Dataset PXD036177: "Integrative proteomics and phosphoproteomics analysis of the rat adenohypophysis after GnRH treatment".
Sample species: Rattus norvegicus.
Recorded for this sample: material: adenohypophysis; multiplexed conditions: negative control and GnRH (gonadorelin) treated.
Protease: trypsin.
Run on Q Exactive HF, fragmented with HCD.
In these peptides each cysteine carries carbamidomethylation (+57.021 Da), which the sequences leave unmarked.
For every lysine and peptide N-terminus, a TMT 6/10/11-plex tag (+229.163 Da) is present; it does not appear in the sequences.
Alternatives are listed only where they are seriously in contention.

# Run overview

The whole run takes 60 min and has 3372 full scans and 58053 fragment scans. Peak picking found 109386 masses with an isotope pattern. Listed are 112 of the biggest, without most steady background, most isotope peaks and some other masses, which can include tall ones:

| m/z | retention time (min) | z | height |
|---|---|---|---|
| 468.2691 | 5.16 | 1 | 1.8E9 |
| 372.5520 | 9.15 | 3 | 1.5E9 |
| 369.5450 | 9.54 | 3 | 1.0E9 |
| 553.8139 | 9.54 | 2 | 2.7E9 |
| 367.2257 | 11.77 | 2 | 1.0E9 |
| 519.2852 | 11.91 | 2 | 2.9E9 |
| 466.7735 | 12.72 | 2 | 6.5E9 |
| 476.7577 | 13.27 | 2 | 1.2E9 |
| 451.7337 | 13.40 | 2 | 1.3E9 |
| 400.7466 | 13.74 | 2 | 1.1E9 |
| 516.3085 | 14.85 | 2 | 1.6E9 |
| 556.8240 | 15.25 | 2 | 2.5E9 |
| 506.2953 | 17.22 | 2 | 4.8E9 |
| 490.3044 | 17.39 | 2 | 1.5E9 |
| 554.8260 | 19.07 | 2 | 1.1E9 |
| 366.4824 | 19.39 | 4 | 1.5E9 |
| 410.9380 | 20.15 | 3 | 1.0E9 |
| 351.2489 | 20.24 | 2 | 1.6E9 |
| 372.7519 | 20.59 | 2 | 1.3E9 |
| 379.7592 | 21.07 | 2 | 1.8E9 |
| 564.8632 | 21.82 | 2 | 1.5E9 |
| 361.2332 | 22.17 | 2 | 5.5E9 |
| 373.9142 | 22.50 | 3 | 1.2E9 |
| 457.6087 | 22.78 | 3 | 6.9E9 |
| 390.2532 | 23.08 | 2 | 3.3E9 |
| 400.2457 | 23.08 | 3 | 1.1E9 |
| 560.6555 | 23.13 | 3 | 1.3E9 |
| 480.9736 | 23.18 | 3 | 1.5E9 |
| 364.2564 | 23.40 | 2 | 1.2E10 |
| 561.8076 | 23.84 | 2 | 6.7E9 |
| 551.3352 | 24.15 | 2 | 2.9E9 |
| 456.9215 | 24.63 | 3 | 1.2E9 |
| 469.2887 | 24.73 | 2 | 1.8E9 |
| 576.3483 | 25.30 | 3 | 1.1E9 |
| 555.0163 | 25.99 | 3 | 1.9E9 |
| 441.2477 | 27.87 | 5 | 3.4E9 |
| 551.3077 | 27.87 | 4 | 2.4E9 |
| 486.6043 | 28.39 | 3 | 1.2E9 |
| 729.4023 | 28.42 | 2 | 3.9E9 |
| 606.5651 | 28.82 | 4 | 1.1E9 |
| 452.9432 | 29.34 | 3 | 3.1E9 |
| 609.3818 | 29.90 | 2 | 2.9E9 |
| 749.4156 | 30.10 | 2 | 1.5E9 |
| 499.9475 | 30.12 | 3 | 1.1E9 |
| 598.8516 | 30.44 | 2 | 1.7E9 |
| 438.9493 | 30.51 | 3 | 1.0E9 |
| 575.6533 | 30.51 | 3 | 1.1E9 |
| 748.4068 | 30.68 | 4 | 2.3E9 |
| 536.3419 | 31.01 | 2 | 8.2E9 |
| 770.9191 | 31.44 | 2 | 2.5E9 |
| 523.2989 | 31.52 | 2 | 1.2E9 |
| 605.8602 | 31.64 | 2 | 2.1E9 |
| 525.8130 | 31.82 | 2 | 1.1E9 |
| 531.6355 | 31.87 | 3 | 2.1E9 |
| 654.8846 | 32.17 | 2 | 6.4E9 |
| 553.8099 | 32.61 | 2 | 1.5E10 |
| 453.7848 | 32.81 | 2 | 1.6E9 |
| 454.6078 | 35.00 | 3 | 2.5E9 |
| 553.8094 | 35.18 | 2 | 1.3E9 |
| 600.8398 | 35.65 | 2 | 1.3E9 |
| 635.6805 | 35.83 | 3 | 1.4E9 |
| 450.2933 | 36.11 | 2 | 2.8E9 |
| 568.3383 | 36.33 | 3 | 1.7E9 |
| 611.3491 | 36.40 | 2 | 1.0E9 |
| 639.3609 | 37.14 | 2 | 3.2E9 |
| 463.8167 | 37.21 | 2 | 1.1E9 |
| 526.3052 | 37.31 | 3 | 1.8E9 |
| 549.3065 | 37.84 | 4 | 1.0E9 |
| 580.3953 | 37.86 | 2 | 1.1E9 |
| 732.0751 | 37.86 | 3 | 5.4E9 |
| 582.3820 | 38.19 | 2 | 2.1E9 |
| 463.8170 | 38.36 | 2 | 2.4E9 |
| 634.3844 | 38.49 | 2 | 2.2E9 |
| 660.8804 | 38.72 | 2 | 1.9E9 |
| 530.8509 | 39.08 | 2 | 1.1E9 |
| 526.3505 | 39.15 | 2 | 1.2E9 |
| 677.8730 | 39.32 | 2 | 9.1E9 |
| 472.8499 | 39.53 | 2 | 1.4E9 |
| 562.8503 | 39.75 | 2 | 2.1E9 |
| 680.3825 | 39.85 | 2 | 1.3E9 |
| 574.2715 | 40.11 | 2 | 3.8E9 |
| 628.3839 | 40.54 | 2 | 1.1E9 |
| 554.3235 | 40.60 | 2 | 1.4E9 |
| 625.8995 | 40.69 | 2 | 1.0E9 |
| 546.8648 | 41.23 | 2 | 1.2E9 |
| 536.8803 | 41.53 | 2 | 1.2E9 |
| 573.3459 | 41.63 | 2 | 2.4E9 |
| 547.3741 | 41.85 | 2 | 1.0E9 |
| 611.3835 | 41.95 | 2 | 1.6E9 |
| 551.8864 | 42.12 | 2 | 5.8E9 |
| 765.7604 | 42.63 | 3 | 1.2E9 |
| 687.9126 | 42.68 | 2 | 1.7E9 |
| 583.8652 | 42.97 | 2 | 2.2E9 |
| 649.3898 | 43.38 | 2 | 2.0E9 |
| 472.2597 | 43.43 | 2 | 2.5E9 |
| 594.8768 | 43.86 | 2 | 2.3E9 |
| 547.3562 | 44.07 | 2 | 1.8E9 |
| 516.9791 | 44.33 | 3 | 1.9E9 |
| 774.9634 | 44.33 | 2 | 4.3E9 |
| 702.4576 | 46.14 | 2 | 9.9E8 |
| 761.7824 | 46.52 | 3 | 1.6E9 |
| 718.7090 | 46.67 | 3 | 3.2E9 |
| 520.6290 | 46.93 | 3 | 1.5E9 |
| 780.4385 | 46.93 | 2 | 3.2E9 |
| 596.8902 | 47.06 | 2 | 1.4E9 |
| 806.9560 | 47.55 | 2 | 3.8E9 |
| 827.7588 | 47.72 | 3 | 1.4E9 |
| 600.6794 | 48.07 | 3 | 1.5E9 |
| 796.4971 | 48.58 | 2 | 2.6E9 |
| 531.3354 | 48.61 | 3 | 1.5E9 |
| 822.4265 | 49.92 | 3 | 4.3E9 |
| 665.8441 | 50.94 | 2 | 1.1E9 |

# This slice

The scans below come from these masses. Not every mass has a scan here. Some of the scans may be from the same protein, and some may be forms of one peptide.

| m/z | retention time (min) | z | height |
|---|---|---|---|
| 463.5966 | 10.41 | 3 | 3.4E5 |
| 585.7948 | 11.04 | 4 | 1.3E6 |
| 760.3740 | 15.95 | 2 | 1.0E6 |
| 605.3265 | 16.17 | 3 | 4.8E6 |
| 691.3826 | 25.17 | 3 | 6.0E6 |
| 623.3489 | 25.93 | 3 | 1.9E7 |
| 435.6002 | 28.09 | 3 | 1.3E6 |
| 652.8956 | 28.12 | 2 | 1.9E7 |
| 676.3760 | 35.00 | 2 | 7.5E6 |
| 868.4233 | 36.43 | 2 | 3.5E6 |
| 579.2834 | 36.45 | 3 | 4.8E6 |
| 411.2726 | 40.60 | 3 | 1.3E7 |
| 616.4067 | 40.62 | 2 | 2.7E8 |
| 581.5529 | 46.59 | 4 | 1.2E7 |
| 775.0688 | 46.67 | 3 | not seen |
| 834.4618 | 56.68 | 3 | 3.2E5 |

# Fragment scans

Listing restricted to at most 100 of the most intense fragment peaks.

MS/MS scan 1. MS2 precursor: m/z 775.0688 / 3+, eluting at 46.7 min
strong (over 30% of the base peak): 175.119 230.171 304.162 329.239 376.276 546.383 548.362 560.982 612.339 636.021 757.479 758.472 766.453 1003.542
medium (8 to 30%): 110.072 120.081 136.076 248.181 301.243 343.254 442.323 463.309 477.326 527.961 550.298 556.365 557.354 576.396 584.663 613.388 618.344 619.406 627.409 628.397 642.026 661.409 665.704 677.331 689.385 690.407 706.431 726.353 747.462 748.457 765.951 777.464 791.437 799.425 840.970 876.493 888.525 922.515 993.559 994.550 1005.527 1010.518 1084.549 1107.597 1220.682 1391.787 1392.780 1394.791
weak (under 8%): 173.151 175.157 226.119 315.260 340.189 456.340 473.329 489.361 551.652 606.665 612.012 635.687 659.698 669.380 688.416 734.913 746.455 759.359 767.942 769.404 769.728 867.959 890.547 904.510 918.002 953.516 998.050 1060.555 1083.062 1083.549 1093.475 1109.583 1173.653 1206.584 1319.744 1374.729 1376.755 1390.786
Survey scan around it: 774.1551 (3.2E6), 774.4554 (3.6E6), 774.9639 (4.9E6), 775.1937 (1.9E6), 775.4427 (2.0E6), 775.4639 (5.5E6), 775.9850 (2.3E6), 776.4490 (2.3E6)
Best hit: VLRPGGAFYFMEHVADER, probability 90%
Peak assignments: 230.171 -> whole tag | 175.119 -> y_1 | 329.239 -> b_1 | 304.162 -> y_2 | 442.323 -> b_2 | 110.072 -> imm H | 301.243 -> a_1 | 120.081 -> imm F | 136.076 -> imm Y | 1010.518 -> b_16²⁺ | 799.425 -> b_12²⁺ | 726.353 -> y_6 | 1173.653 -> b_9-NH3 | 867.959 -> b_13²⁺ | 1319.744 -> b_10-H2O | 669.380 -> b_10²⁺
Probable co-eluting peptide: VINAFNDGLK (2+, m/z 774.96): 376.276 -> y_1 | 489.361 -> y_2 | 546.383 -> y_3 | 556.365 -> b_3 | 661.409 -> y_4 | 922.515 -> y_6 | 993.559 -> y_7 | 1003.542 -> b_7 | 1107.597 -> y_8 | 1220.682 -> y_9

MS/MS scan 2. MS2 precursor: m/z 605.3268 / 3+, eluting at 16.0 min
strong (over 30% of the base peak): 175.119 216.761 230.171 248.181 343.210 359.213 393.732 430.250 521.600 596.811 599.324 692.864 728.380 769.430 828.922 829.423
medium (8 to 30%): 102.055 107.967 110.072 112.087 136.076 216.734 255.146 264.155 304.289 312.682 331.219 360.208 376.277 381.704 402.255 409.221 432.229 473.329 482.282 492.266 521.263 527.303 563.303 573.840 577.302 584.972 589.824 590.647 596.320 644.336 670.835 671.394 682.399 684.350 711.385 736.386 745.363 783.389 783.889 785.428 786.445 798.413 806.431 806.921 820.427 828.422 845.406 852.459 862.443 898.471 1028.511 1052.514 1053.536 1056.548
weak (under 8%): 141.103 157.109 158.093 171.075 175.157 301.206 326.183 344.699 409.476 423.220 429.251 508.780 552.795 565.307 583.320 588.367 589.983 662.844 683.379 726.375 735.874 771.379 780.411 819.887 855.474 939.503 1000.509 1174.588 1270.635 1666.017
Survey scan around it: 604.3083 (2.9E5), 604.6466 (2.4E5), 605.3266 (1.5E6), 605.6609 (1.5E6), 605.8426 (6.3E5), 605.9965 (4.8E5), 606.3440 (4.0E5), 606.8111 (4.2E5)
Best hit: EAPPSSTESSIRPAR, probability 99%
Peak assignments: 430.250 -> b_2 | 175.119 -> y_1 | 692.864 -> y_13²⁺ | 230.171 -> whole tag | 393.732 -> y_7²⁺ | 359.213 -> b_1 | 728.380 -> y_14²⁺ | 599.324 -> precursor-H2O³⁺ | 769.430 -> y_7-NH3 | 343.210 -> y_3 | 711.385 -> b_5 | 820.427 -> b_14²⁺ | 684.350 -> y_13-NH3²⁺ | 112.087 -> imm R-NH3 | 644.336 -> y_12²⁺ | 682.399 -> y_6-NH3 | 798.413 -> b_6 | 482.282 -> y_4-NH3 | 1028.511 -> b_8 | 402.255 -> a_2 | 331.219 -> a_1 | 736.386 -> b_12²⁺ | 898.471 -> y_8-NH3 | 102.055 -> imm E | 527.303 -> b_3 | 508.780 -> y_9²⁺ | 326.183 -> y_3-NH3 | 1000.509 -> a_8 | 780.411 -> b_6-H2O | 1270.635 -> y_12-NH3 | 157.109 -> y_1-H2O | 158.093 -> y_1-NH3

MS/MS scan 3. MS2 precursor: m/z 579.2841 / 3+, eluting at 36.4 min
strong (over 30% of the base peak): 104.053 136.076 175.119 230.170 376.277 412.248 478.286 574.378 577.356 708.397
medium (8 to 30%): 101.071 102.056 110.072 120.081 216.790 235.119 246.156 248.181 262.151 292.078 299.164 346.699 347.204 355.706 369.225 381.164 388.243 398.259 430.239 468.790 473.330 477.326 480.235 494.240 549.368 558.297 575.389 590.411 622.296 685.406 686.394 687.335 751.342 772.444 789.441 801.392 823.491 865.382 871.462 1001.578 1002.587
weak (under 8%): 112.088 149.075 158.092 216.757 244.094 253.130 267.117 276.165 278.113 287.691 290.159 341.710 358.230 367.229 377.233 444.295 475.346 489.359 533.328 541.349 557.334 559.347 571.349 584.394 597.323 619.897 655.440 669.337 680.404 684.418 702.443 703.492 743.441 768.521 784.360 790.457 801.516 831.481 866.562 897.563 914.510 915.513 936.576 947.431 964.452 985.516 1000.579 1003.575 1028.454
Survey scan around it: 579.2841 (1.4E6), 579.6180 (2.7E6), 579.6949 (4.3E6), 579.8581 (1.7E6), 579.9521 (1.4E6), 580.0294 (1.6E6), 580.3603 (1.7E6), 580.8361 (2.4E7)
Best hit: FTVMYNEQM(ox)ATR, probability 99%
Peak assignments: 136.076 -> imm Y | 577.356 -> b_3 | 708.397 -> b_4 | 175.119 -> y_1 | 230.170 -> whole tag | 478.286 -> b_2 | 104.053 -> imm M | 120.081 -> imm F | 347.204 -> y_3 | 558.297 -> y_5-CH4SO | 494.240 -> y_4 | 871.462 -> b_5 | 622.296 -> y_5 | 102.056 -> imm E | 101.071 -> imm Q | 430.239 -> y_4-CH4SO | 751.342 -> y_6 | 549.368 -> a_3 | 865.382 -> y_7 | 276.165 -> y_2 | 158.092 -> y_1-NH3 | 559.347 -> b_3-H2O | 377.233 -> b_1 | 112.088 -> imm R-NH3 | 1028.454 -> y_8 | 964.452 -> y_8-CH4SO | 985.516 -> b_6 | 680.404 -> a_4

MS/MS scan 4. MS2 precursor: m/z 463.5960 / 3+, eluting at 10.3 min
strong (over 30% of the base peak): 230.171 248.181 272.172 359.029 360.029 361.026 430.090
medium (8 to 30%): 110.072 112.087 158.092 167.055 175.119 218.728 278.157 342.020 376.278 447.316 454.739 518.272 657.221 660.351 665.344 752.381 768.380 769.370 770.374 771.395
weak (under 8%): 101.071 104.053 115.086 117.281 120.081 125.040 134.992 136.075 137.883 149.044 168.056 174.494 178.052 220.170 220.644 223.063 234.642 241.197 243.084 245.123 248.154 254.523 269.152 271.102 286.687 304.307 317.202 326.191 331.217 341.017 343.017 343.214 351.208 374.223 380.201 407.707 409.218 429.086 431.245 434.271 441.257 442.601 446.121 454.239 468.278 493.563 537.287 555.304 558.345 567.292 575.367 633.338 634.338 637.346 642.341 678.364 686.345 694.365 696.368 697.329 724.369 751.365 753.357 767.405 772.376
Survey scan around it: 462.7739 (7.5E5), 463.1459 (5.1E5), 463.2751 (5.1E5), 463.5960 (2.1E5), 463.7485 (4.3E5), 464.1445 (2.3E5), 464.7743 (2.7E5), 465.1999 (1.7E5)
Best hit: THSMQQAK, probability 90%
Peak assignments: 230.171 -> whole tag | 376.278 -> y_1 | 110.072 -> imm H | 447.316 -> y_2 | 278.157 -> b_3²⁺ | 575.367 -> y_3 | 555.304 -> b_3 | 101.071 -> imm Q | 468.278 -> b_2 | 686.345 -> b_4 | 234.642 -> b_2²⁺ | 104.053 -> imm M | 558.345 -> y_3-NH3 | 407.707 -> b_5²⁺ | 409.218 -> y_5-NH3²⁺ | 269.152 -> b_3-H2O²⁺ | 331.217 -> b_1

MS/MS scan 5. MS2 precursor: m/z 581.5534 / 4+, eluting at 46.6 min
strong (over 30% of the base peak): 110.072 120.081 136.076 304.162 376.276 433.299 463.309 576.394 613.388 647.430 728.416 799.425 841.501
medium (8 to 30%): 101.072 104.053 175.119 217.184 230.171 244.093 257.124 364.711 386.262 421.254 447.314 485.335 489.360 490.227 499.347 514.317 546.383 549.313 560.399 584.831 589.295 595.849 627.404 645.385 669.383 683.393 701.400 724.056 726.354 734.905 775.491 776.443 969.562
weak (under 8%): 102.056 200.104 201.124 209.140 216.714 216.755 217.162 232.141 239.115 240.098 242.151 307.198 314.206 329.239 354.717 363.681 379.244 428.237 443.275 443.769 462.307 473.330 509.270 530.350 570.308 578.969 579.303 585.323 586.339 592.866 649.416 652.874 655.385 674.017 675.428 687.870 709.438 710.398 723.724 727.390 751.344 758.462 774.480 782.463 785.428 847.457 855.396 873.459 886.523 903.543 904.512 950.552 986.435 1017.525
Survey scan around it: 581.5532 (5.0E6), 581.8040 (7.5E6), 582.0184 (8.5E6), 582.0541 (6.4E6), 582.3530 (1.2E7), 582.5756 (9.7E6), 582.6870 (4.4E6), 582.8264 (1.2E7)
The same neutral mass as scan 1, in a different charge state and at about the same time. Recurring here: that scan's b_1, b_10²⁺, b_12²⁺, y_1, y_2 and y_6.
Best hit: VLRPGGAFYFMEHVADER, probability 99%
Peak assignments: 110.072 -> imm H | 304.162 -> y_2 | 136.076 -> imm Y | 120.081 -> imm F | 799.425 -> b_12²⁺ | 595.849 -> b_9²⁺ | 669.383 -> b_10²⁺ | 589.295 -> y_5 | 230.171 -> whole tag | 490.227 -> y_4 | 104.053 -> imm M | 734.905 -> b_11²⁺ | 175.119 -> y_1 | 726.354 -> y_6 | 514.317 -> b_8²⁺ | 579.303 -> b_13³⁺ 13C | 102.056 -> imm E | 855.396 -> y_7 | 363.681 -> y_6²⁺ | 329.239 -> b_1 | 578.969 -> b_13³⁺ | 674.017 -> b_16³⁺ | 986.435 -> y_8
Probable co-eluting peptide: GVVQDLQQAISK (3+, m/z 582.02): 376.276 -> y_1 | 386.262 -> b_2 | 463.309 -> y_2 | 576.394 -> y_3 | 613.388 -> b_4 | 647.430 -> y_4 | 728.416 -> b_5 | 775.491 -> y_5 | 841.501 -> b_6 | 903.543 -> y_6 | 969.562 -> b_7

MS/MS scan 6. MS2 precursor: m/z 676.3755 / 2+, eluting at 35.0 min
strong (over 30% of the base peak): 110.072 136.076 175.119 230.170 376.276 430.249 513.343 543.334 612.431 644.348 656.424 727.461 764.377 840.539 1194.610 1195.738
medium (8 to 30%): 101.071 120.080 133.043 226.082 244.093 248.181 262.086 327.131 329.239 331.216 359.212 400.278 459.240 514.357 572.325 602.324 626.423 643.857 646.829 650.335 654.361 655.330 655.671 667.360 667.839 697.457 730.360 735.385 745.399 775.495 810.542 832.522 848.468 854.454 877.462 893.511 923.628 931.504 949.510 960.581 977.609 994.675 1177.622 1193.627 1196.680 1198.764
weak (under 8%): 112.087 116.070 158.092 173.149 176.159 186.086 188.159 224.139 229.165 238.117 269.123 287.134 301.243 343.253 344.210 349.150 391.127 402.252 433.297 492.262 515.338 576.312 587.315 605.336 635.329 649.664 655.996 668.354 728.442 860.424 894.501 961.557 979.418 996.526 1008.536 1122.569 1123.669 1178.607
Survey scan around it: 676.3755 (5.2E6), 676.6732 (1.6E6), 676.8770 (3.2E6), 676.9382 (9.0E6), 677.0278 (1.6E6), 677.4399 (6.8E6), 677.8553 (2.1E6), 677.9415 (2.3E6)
Best hit: NDLYITVER, probability 99%
Peak assignments: 230.170 -> whole tag | 175.119 -> y_1 | 136.076 -> imm Y | 459.240 -> b_2 | 735.385 -> b_4 | 893.511 -> y_7 | 848.468 -> b_5 | 667.360 -> precursor-H2O²⁺ | 572.325 -> b_3 | 1177.622 -> b_8 | 931.504 -> b_6-H2O | 949.510 -> b_6 | 158.092 -> y_1-NH3 | 112.087 -> imm R-NH3 | 344.210 -> b_1 | 287.134 -> y_2-NH3 | 1008.536 -> y_8

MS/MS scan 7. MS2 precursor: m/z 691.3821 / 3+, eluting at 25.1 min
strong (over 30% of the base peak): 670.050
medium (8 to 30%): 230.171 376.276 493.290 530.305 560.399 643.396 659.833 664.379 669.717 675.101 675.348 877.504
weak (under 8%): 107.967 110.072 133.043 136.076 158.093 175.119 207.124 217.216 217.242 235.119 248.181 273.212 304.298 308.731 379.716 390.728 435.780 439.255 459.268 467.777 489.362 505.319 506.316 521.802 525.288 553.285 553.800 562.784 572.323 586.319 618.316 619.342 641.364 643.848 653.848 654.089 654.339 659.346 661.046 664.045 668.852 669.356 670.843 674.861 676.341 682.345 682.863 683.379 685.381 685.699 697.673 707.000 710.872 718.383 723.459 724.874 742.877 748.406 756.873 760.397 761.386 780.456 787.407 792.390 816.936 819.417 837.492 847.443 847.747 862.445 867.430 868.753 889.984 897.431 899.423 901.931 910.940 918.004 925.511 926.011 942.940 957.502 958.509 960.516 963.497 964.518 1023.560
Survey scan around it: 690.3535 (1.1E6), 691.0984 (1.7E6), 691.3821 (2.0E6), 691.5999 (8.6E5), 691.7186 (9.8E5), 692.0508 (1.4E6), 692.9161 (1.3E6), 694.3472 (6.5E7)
Best hit: M(ox)KAEDGENYAIK, probability 99%
Peak assignments: 670.050 -> precursor-CH4SO³⁺ | 675.348 -> b_8²⁺ | 376.276 -> y_1 | 230.171 -> whole tag | 560.399 -> y_3 | 489.362 -> y_2 | 525.288 -> b_5²⁺ | 1023.560 -> y_7 | 685.699 -> precursor-NH3³⁺ | 685.381 -> precursor-H2O³⁺ | 618.316 -> b_7²⁺ | 723.459 -> y_4 | 756.873 -> b_9²⁺ | 837.492 -> y_5 | 553.800 -> b_6²⁺ | 459.268 -> b_4-NH3²⁺ | 792.390 -> b_10²⁺ | 136.076 -> imm Y | 467.777 -> b_4²⁺

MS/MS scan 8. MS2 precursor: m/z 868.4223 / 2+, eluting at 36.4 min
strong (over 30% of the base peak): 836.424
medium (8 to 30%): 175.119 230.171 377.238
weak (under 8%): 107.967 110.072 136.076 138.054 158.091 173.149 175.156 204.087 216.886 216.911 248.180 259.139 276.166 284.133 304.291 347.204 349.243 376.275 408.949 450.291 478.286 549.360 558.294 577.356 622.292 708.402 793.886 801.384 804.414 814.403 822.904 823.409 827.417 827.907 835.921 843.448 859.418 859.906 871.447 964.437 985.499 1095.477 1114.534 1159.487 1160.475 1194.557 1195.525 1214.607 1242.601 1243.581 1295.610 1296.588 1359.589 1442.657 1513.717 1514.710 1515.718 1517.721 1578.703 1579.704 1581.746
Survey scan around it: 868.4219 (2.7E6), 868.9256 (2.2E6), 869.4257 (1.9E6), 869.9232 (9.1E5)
The same neutral mass as scan 3, at another charge and at about the same time. Shared peaks include that scan's b_3, b_4, b_5, b_6, y_1, y_2, y_3 and y_5.
Best hit: FTVMYNEQM(ox)ATR, probability 99%
Peak assignments: 836.424 -> precursor-CH4SO²⁺ | 230.171 -> whole tag | 175.119 -> y_1 | 377.238 -> b_1 | 478.286 -> b_2 | 577.356 -> b_3 | 708.402 -> b_4 | 1295.610 -> y_11-CH4SO | 558.294 -> y_5-CH4SO | 859.906 -> precursor-NH3²⁺ | 349.243 -> a_1 | 259.139 -> y_2-NH3 | 871.447 -> b_5 | 1114.534 -> b_7 | 1359.589 -> y_11 | 801.384 -> y_7-CH4SO | 347.204 -> y_3 | 549.360 -> a_3 | 985.499 -> b_6 | 1242.601 -> b_8 | 1214.607 -> a_8 | 1442.657 -> b_10-H2O | 859.418 -> precursor-H2O²⁺ | 622.292 -> y_5 | 136.076 -> imm Y | 1194.557 -> y_10-CH4SO | 158.091 -> y_1-NH3 | 450.291 -> a_2 | 1159.487 -> y_9 | 276.166 -> y_2

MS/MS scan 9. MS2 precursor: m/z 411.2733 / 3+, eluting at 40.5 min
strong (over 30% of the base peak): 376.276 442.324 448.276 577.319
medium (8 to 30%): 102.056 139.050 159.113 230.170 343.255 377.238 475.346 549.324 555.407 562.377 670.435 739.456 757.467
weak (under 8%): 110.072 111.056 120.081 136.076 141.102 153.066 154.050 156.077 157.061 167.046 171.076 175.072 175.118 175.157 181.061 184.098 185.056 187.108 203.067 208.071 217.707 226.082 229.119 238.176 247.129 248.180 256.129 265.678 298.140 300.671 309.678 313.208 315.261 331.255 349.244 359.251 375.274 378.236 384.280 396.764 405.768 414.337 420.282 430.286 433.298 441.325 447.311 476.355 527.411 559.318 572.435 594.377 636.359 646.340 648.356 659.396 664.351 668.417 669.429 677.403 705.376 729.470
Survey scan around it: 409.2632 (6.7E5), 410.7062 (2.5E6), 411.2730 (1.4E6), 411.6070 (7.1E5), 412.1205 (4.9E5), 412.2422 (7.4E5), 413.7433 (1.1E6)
Best hit: IVLDSVK, probability 95%
Peak assignments: 376.276 -> y_1 | 442.324 -> b_2 | 670.435 -> b_4 | 343.255 -> b_1 | 230.170 -> whole tag | 555.407 -> b_3 | 475.346 -> y_2 | 757.467 -> b_5 | 562.377 -> y_3 | 159.113 -> internal SV-CO | 739.456 -> b_5-H2O | 315.261 -> a_1 | 677.403 -> y_4 | 659.396 -> y_4-H2O | 229.119 -> internal LD | 175.072 -> internal DS-CO | 185.056 -> internal DS-H2O | 238.176 -> y_2²⁺ | 187.108 -> internal SV | 203.067 -> internal DS | 729.470 -> a_5 | 359.251 -> y_1-NH3 | 527.411 -> a_3

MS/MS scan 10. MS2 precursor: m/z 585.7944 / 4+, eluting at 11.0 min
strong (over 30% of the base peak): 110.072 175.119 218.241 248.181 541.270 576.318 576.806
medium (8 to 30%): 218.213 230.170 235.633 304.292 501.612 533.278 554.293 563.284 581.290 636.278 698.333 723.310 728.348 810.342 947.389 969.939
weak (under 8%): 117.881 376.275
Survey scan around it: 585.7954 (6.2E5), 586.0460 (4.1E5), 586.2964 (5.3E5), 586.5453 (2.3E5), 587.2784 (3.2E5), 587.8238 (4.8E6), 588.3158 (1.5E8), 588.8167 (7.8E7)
Best hit: unassigned

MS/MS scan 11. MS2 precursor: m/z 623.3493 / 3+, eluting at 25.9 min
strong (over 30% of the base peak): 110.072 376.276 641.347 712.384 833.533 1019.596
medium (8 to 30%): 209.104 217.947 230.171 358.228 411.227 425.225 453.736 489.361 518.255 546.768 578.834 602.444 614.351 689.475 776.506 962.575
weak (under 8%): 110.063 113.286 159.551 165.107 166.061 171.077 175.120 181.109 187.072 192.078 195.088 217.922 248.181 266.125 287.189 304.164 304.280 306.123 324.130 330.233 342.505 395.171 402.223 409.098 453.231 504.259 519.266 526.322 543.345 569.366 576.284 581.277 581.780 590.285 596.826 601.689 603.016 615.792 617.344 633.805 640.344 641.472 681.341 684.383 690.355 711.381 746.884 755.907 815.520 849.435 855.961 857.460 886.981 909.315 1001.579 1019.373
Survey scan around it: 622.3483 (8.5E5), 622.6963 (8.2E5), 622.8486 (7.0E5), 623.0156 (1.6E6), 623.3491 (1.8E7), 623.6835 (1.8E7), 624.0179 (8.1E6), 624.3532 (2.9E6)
Best hit: GAPADAHGEGSSLLK, probability 99%
Peak assignments: 110.072 -> imm H | 641.347 -> b_5 | 712.384 -> b_6 | 1019.596 -> y_8 | 376.276 -> y_1 | 833.533 -> y_6 | 489.361 -> y_2 | 453.736 -> b_8²⁺ | 689.475 -> y_4 | 425.225 -> b_7²⁺ | 518.255 -> b_9²⁺ | 230.171 -> whole tag | 962.575 -> y_7 | 546.768 -> b_10²⁺ | 358.228 -> b_2 | 602.444 -> y_3 | 209.104 -> internal AH | 614.351 -> y_10²⁺ | 776.506 -> y_5 | 578.834 -> y_9²⁺ | 617.344 -> precursor-H2O³⁺ | 581.780 -> b_11-H2O²⁺ 13C | 581.277 -> b_11-H2O²⁺ | 849.435 -> b_7 | 590.285 -> b_11²⁺ | 195.088 -> internal HG | 633.805 -> b_12²⁺ | 526.322 -> b_4 | 1001.579 -> y_8-H2O | 266.125 -> internal AHG | 681.341 -> b_13-H2O²⁺ | 330.233 -> a_2 | 324.130 -> internal DAH | 746.884 -> b_14²⁺ | 755.907 -> y_13²⁺ | 815.520 -> y_6-H2O | 181.109 -> internal AH-CO | 395.171 -> internal ADAH | 187.072 -> internal AD | 287.189 -> b_1

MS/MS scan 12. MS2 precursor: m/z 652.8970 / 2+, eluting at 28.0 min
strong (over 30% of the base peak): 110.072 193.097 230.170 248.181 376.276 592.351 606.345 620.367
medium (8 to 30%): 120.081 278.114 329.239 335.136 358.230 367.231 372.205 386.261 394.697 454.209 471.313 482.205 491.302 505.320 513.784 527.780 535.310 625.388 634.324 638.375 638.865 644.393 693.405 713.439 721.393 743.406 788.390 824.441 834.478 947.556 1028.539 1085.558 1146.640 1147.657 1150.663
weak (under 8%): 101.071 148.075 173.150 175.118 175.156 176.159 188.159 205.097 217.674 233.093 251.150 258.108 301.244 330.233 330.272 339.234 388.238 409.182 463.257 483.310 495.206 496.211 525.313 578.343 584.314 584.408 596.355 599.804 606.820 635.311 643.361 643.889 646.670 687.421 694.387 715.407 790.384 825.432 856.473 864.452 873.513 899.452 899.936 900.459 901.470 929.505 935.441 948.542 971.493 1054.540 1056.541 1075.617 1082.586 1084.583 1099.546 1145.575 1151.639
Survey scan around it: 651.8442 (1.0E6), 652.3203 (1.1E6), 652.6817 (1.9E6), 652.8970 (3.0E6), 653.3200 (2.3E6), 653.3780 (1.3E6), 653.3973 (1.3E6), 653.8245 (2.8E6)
Best hit: QILESEK, probability 99%
Peak assignments: 376.276 -> y_1 | 230.170 -> whole tag | 592.351 -> y_3 | 358.230 -> b_1 | 834.478 -> y_5 | 471.313 -> b_2 | 947.556 -> y_6 | 713.439 -> b_4 | 721.393 -> y_4 | 505.320 -> y_2 | 644.393 -> precursor-H2O²⁺ 13C | 643.889 -> precursor-H2O²⁺ | 330.233 -> a_1 | 929.505 -> b_6 | 101.071 -> imm Q

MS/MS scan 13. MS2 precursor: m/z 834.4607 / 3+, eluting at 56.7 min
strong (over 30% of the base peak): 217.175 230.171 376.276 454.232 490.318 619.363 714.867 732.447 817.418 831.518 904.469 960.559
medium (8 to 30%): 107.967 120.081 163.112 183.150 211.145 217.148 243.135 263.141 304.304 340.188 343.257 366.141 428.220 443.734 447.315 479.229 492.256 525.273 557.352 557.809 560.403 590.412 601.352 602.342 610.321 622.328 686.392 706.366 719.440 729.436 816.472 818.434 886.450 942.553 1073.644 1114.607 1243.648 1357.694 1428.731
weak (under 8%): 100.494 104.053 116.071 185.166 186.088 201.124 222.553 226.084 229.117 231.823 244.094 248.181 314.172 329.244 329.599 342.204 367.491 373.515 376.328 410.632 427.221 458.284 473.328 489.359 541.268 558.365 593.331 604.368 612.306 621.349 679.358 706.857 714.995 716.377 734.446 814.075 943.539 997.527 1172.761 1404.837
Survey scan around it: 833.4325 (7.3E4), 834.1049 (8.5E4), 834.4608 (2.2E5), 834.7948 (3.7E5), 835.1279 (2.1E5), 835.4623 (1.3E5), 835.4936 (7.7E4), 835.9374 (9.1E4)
Best hit: EVVEMSPLENAIEVLENK, probability 99%
Peak assignments: 904.469 -> b_6 | 619.363 -> y_3 | 732.447 -> y_4 | 376.276 -> y_1 | 490.318 -> y_2 | 960.559 -> y_6 | 230.171 -> whole tag | 831.518 -> y_5 | 454.232 -> internal PLEN | 340.188 -> internal PLE | 686.392 -> b_4 | 886.450 -> b_6-H2O | 1073.644 -> y_7 | 1243.648 -> b_9 | 183.150 -> internal PL-CO | 1114.607 -> b_8 | 243.135 -> internal LE | 557.352 -> b_3 | 211.145 -> internal PL | 1428.731 -> b_11 | 942.553 -> y_6-H2O | 1357.694 -> b_10 | 601.352 -> y_3-H2O | 602.342 -> y_3-NH3 | 427.221 -> internal SPLE | 186.088 -> internal NA | 458.284 -> b_2 | 229.117 -> internal VE | 943.539 -> y_6-NH3 | 342.204 -> internal IEV | 201.124 -> internal VE-CO | 314.172 -> internal AIE | 226.084 -> internal EN-H2O | 244.094 -> internal EN | 104.053 -> imm M | 621.349 -> y_9-NH3²⁺

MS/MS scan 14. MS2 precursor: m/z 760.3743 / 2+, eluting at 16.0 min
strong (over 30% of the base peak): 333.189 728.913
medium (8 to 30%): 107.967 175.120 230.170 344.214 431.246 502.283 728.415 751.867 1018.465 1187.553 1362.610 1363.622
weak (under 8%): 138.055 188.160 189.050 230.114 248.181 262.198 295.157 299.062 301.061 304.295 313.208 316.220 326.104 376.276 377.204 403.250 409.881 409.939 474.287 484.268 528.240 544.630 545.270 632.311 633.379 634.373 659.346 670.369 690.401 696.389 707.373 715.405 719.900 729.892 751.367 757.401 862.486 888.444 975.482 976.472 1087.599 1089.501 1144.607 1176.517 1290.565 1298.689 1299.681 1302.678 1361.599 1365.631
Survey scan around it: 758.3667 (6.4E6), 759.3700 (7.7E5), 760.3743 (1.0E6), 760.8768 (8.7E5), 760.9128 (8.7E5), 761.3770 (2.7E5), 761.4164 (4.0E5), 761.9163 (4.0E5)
Best hit: NSAPASMSPDGTR, probability 99%
Peak assignments: 333.189 -> y_3 | 230.170 -> whole tag | 502.283 -> b_3 | 1018.465 -> y_10 | 1187.553 -> b_10 | 431.246 -> b_2 | 344.214 -> b_1 | 751.867 -> precursor-NH3²⁺ | 175.120 -> y_1 | 474.287 -> a_3 | 975.482 -> b_8 | 751.367 -> precursor-H2O²⁺ | 528.240 -> y_5-NH3 | 888.444 -> b_7 | 1089.501 -> y_11 | 1176.517 -> y_12 | 757.401 -> b_6 | 403.250 -> a_2 | 545.270 -> y_5 | 670.369 -> b_5 | 316.220 -> a_1 | 484.268 -> b_3-H2O | 632.311 -> y_6
Probable co-eluting peptide: M(ox)GPGATAGGAEK (2+, m/z 760.91): 376.276 -> y_1 | 633.379 -> y_4 | 690.401 -> y_5 | 862.486 -> y_7 | 1087.599 -> y_10

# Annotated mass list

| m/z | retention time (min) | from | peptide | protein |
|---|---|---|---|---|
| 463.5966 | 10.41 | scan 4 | THSMQQAK | Oxr1 |
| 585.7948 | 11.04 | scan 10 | no label | - |
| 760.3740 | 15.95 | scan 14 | NSAPASMSPDGTR | Dock4 |
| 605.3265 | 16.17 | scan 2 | EAPPSSTESSIRPAR | Oxr1 |
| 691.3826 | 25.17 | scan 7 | M(ox)KAEDGENYAIK | Tbca |
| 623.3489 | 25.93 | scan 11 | GAPADAHGEGSSLLK | Oxr1 |
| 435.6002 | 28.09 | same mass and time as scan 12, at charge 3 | QILESEK | Tbca |
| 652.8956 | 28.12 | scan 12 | QILESEK | Tbca |
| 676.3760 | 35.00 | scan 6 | NDLYITVER | Dock4 |
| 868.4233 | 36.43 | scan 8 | FTVMYNEQM(ox)ATR | Mettl7a |
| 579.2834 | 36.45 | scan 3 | FTVMYNEQM(ox)ATR | Mettl7a |
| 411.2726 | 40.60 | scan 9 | IVLDSVK | Tbca |
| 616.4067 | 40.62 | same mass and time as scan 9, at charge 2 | IVLDSVK | Tbca |
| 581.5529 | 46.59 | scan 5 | VLRPGGAFYFMEHVADER | Mettl7a |
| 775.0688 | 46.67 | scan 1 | VLRPGGAFYFMEHVADER | Mettl7a |
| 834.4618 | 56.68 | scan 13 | EVVEMSPLENAIEVLENK | Dock4 |

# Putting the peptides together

- Scans 1, 3, 5 and 8: 2 peptides of Methyltransferase like 7A, isoform CRA_a (Mettl7a, A6KCI6). These scans cover residues 25-36 and 112-129 of its 193 residues.
- Scans 2, 4 and 11: 3 peptides of Oxidation resistance protein 1 (Oxr1, Q4V8B0). These scans cover residues 177-191, 501-508 and 526-540 of its 839 residues.
- Scans 6, 13 and 14: 3 peptides of Dedicator of cytokinesis protein 4 (Dock4, A0A8I5ZNR8). These scans cover residues 402-410, 1471-1488 and 1622-1634 of its 1978 residues.
- Scans 7, 9 and 12: 3 peptides of Tubulin-specific chaperone A (Tbca, Q6PEC1). These scans cover residues 40-51, 80-86 and 99-105 of its 108 residues.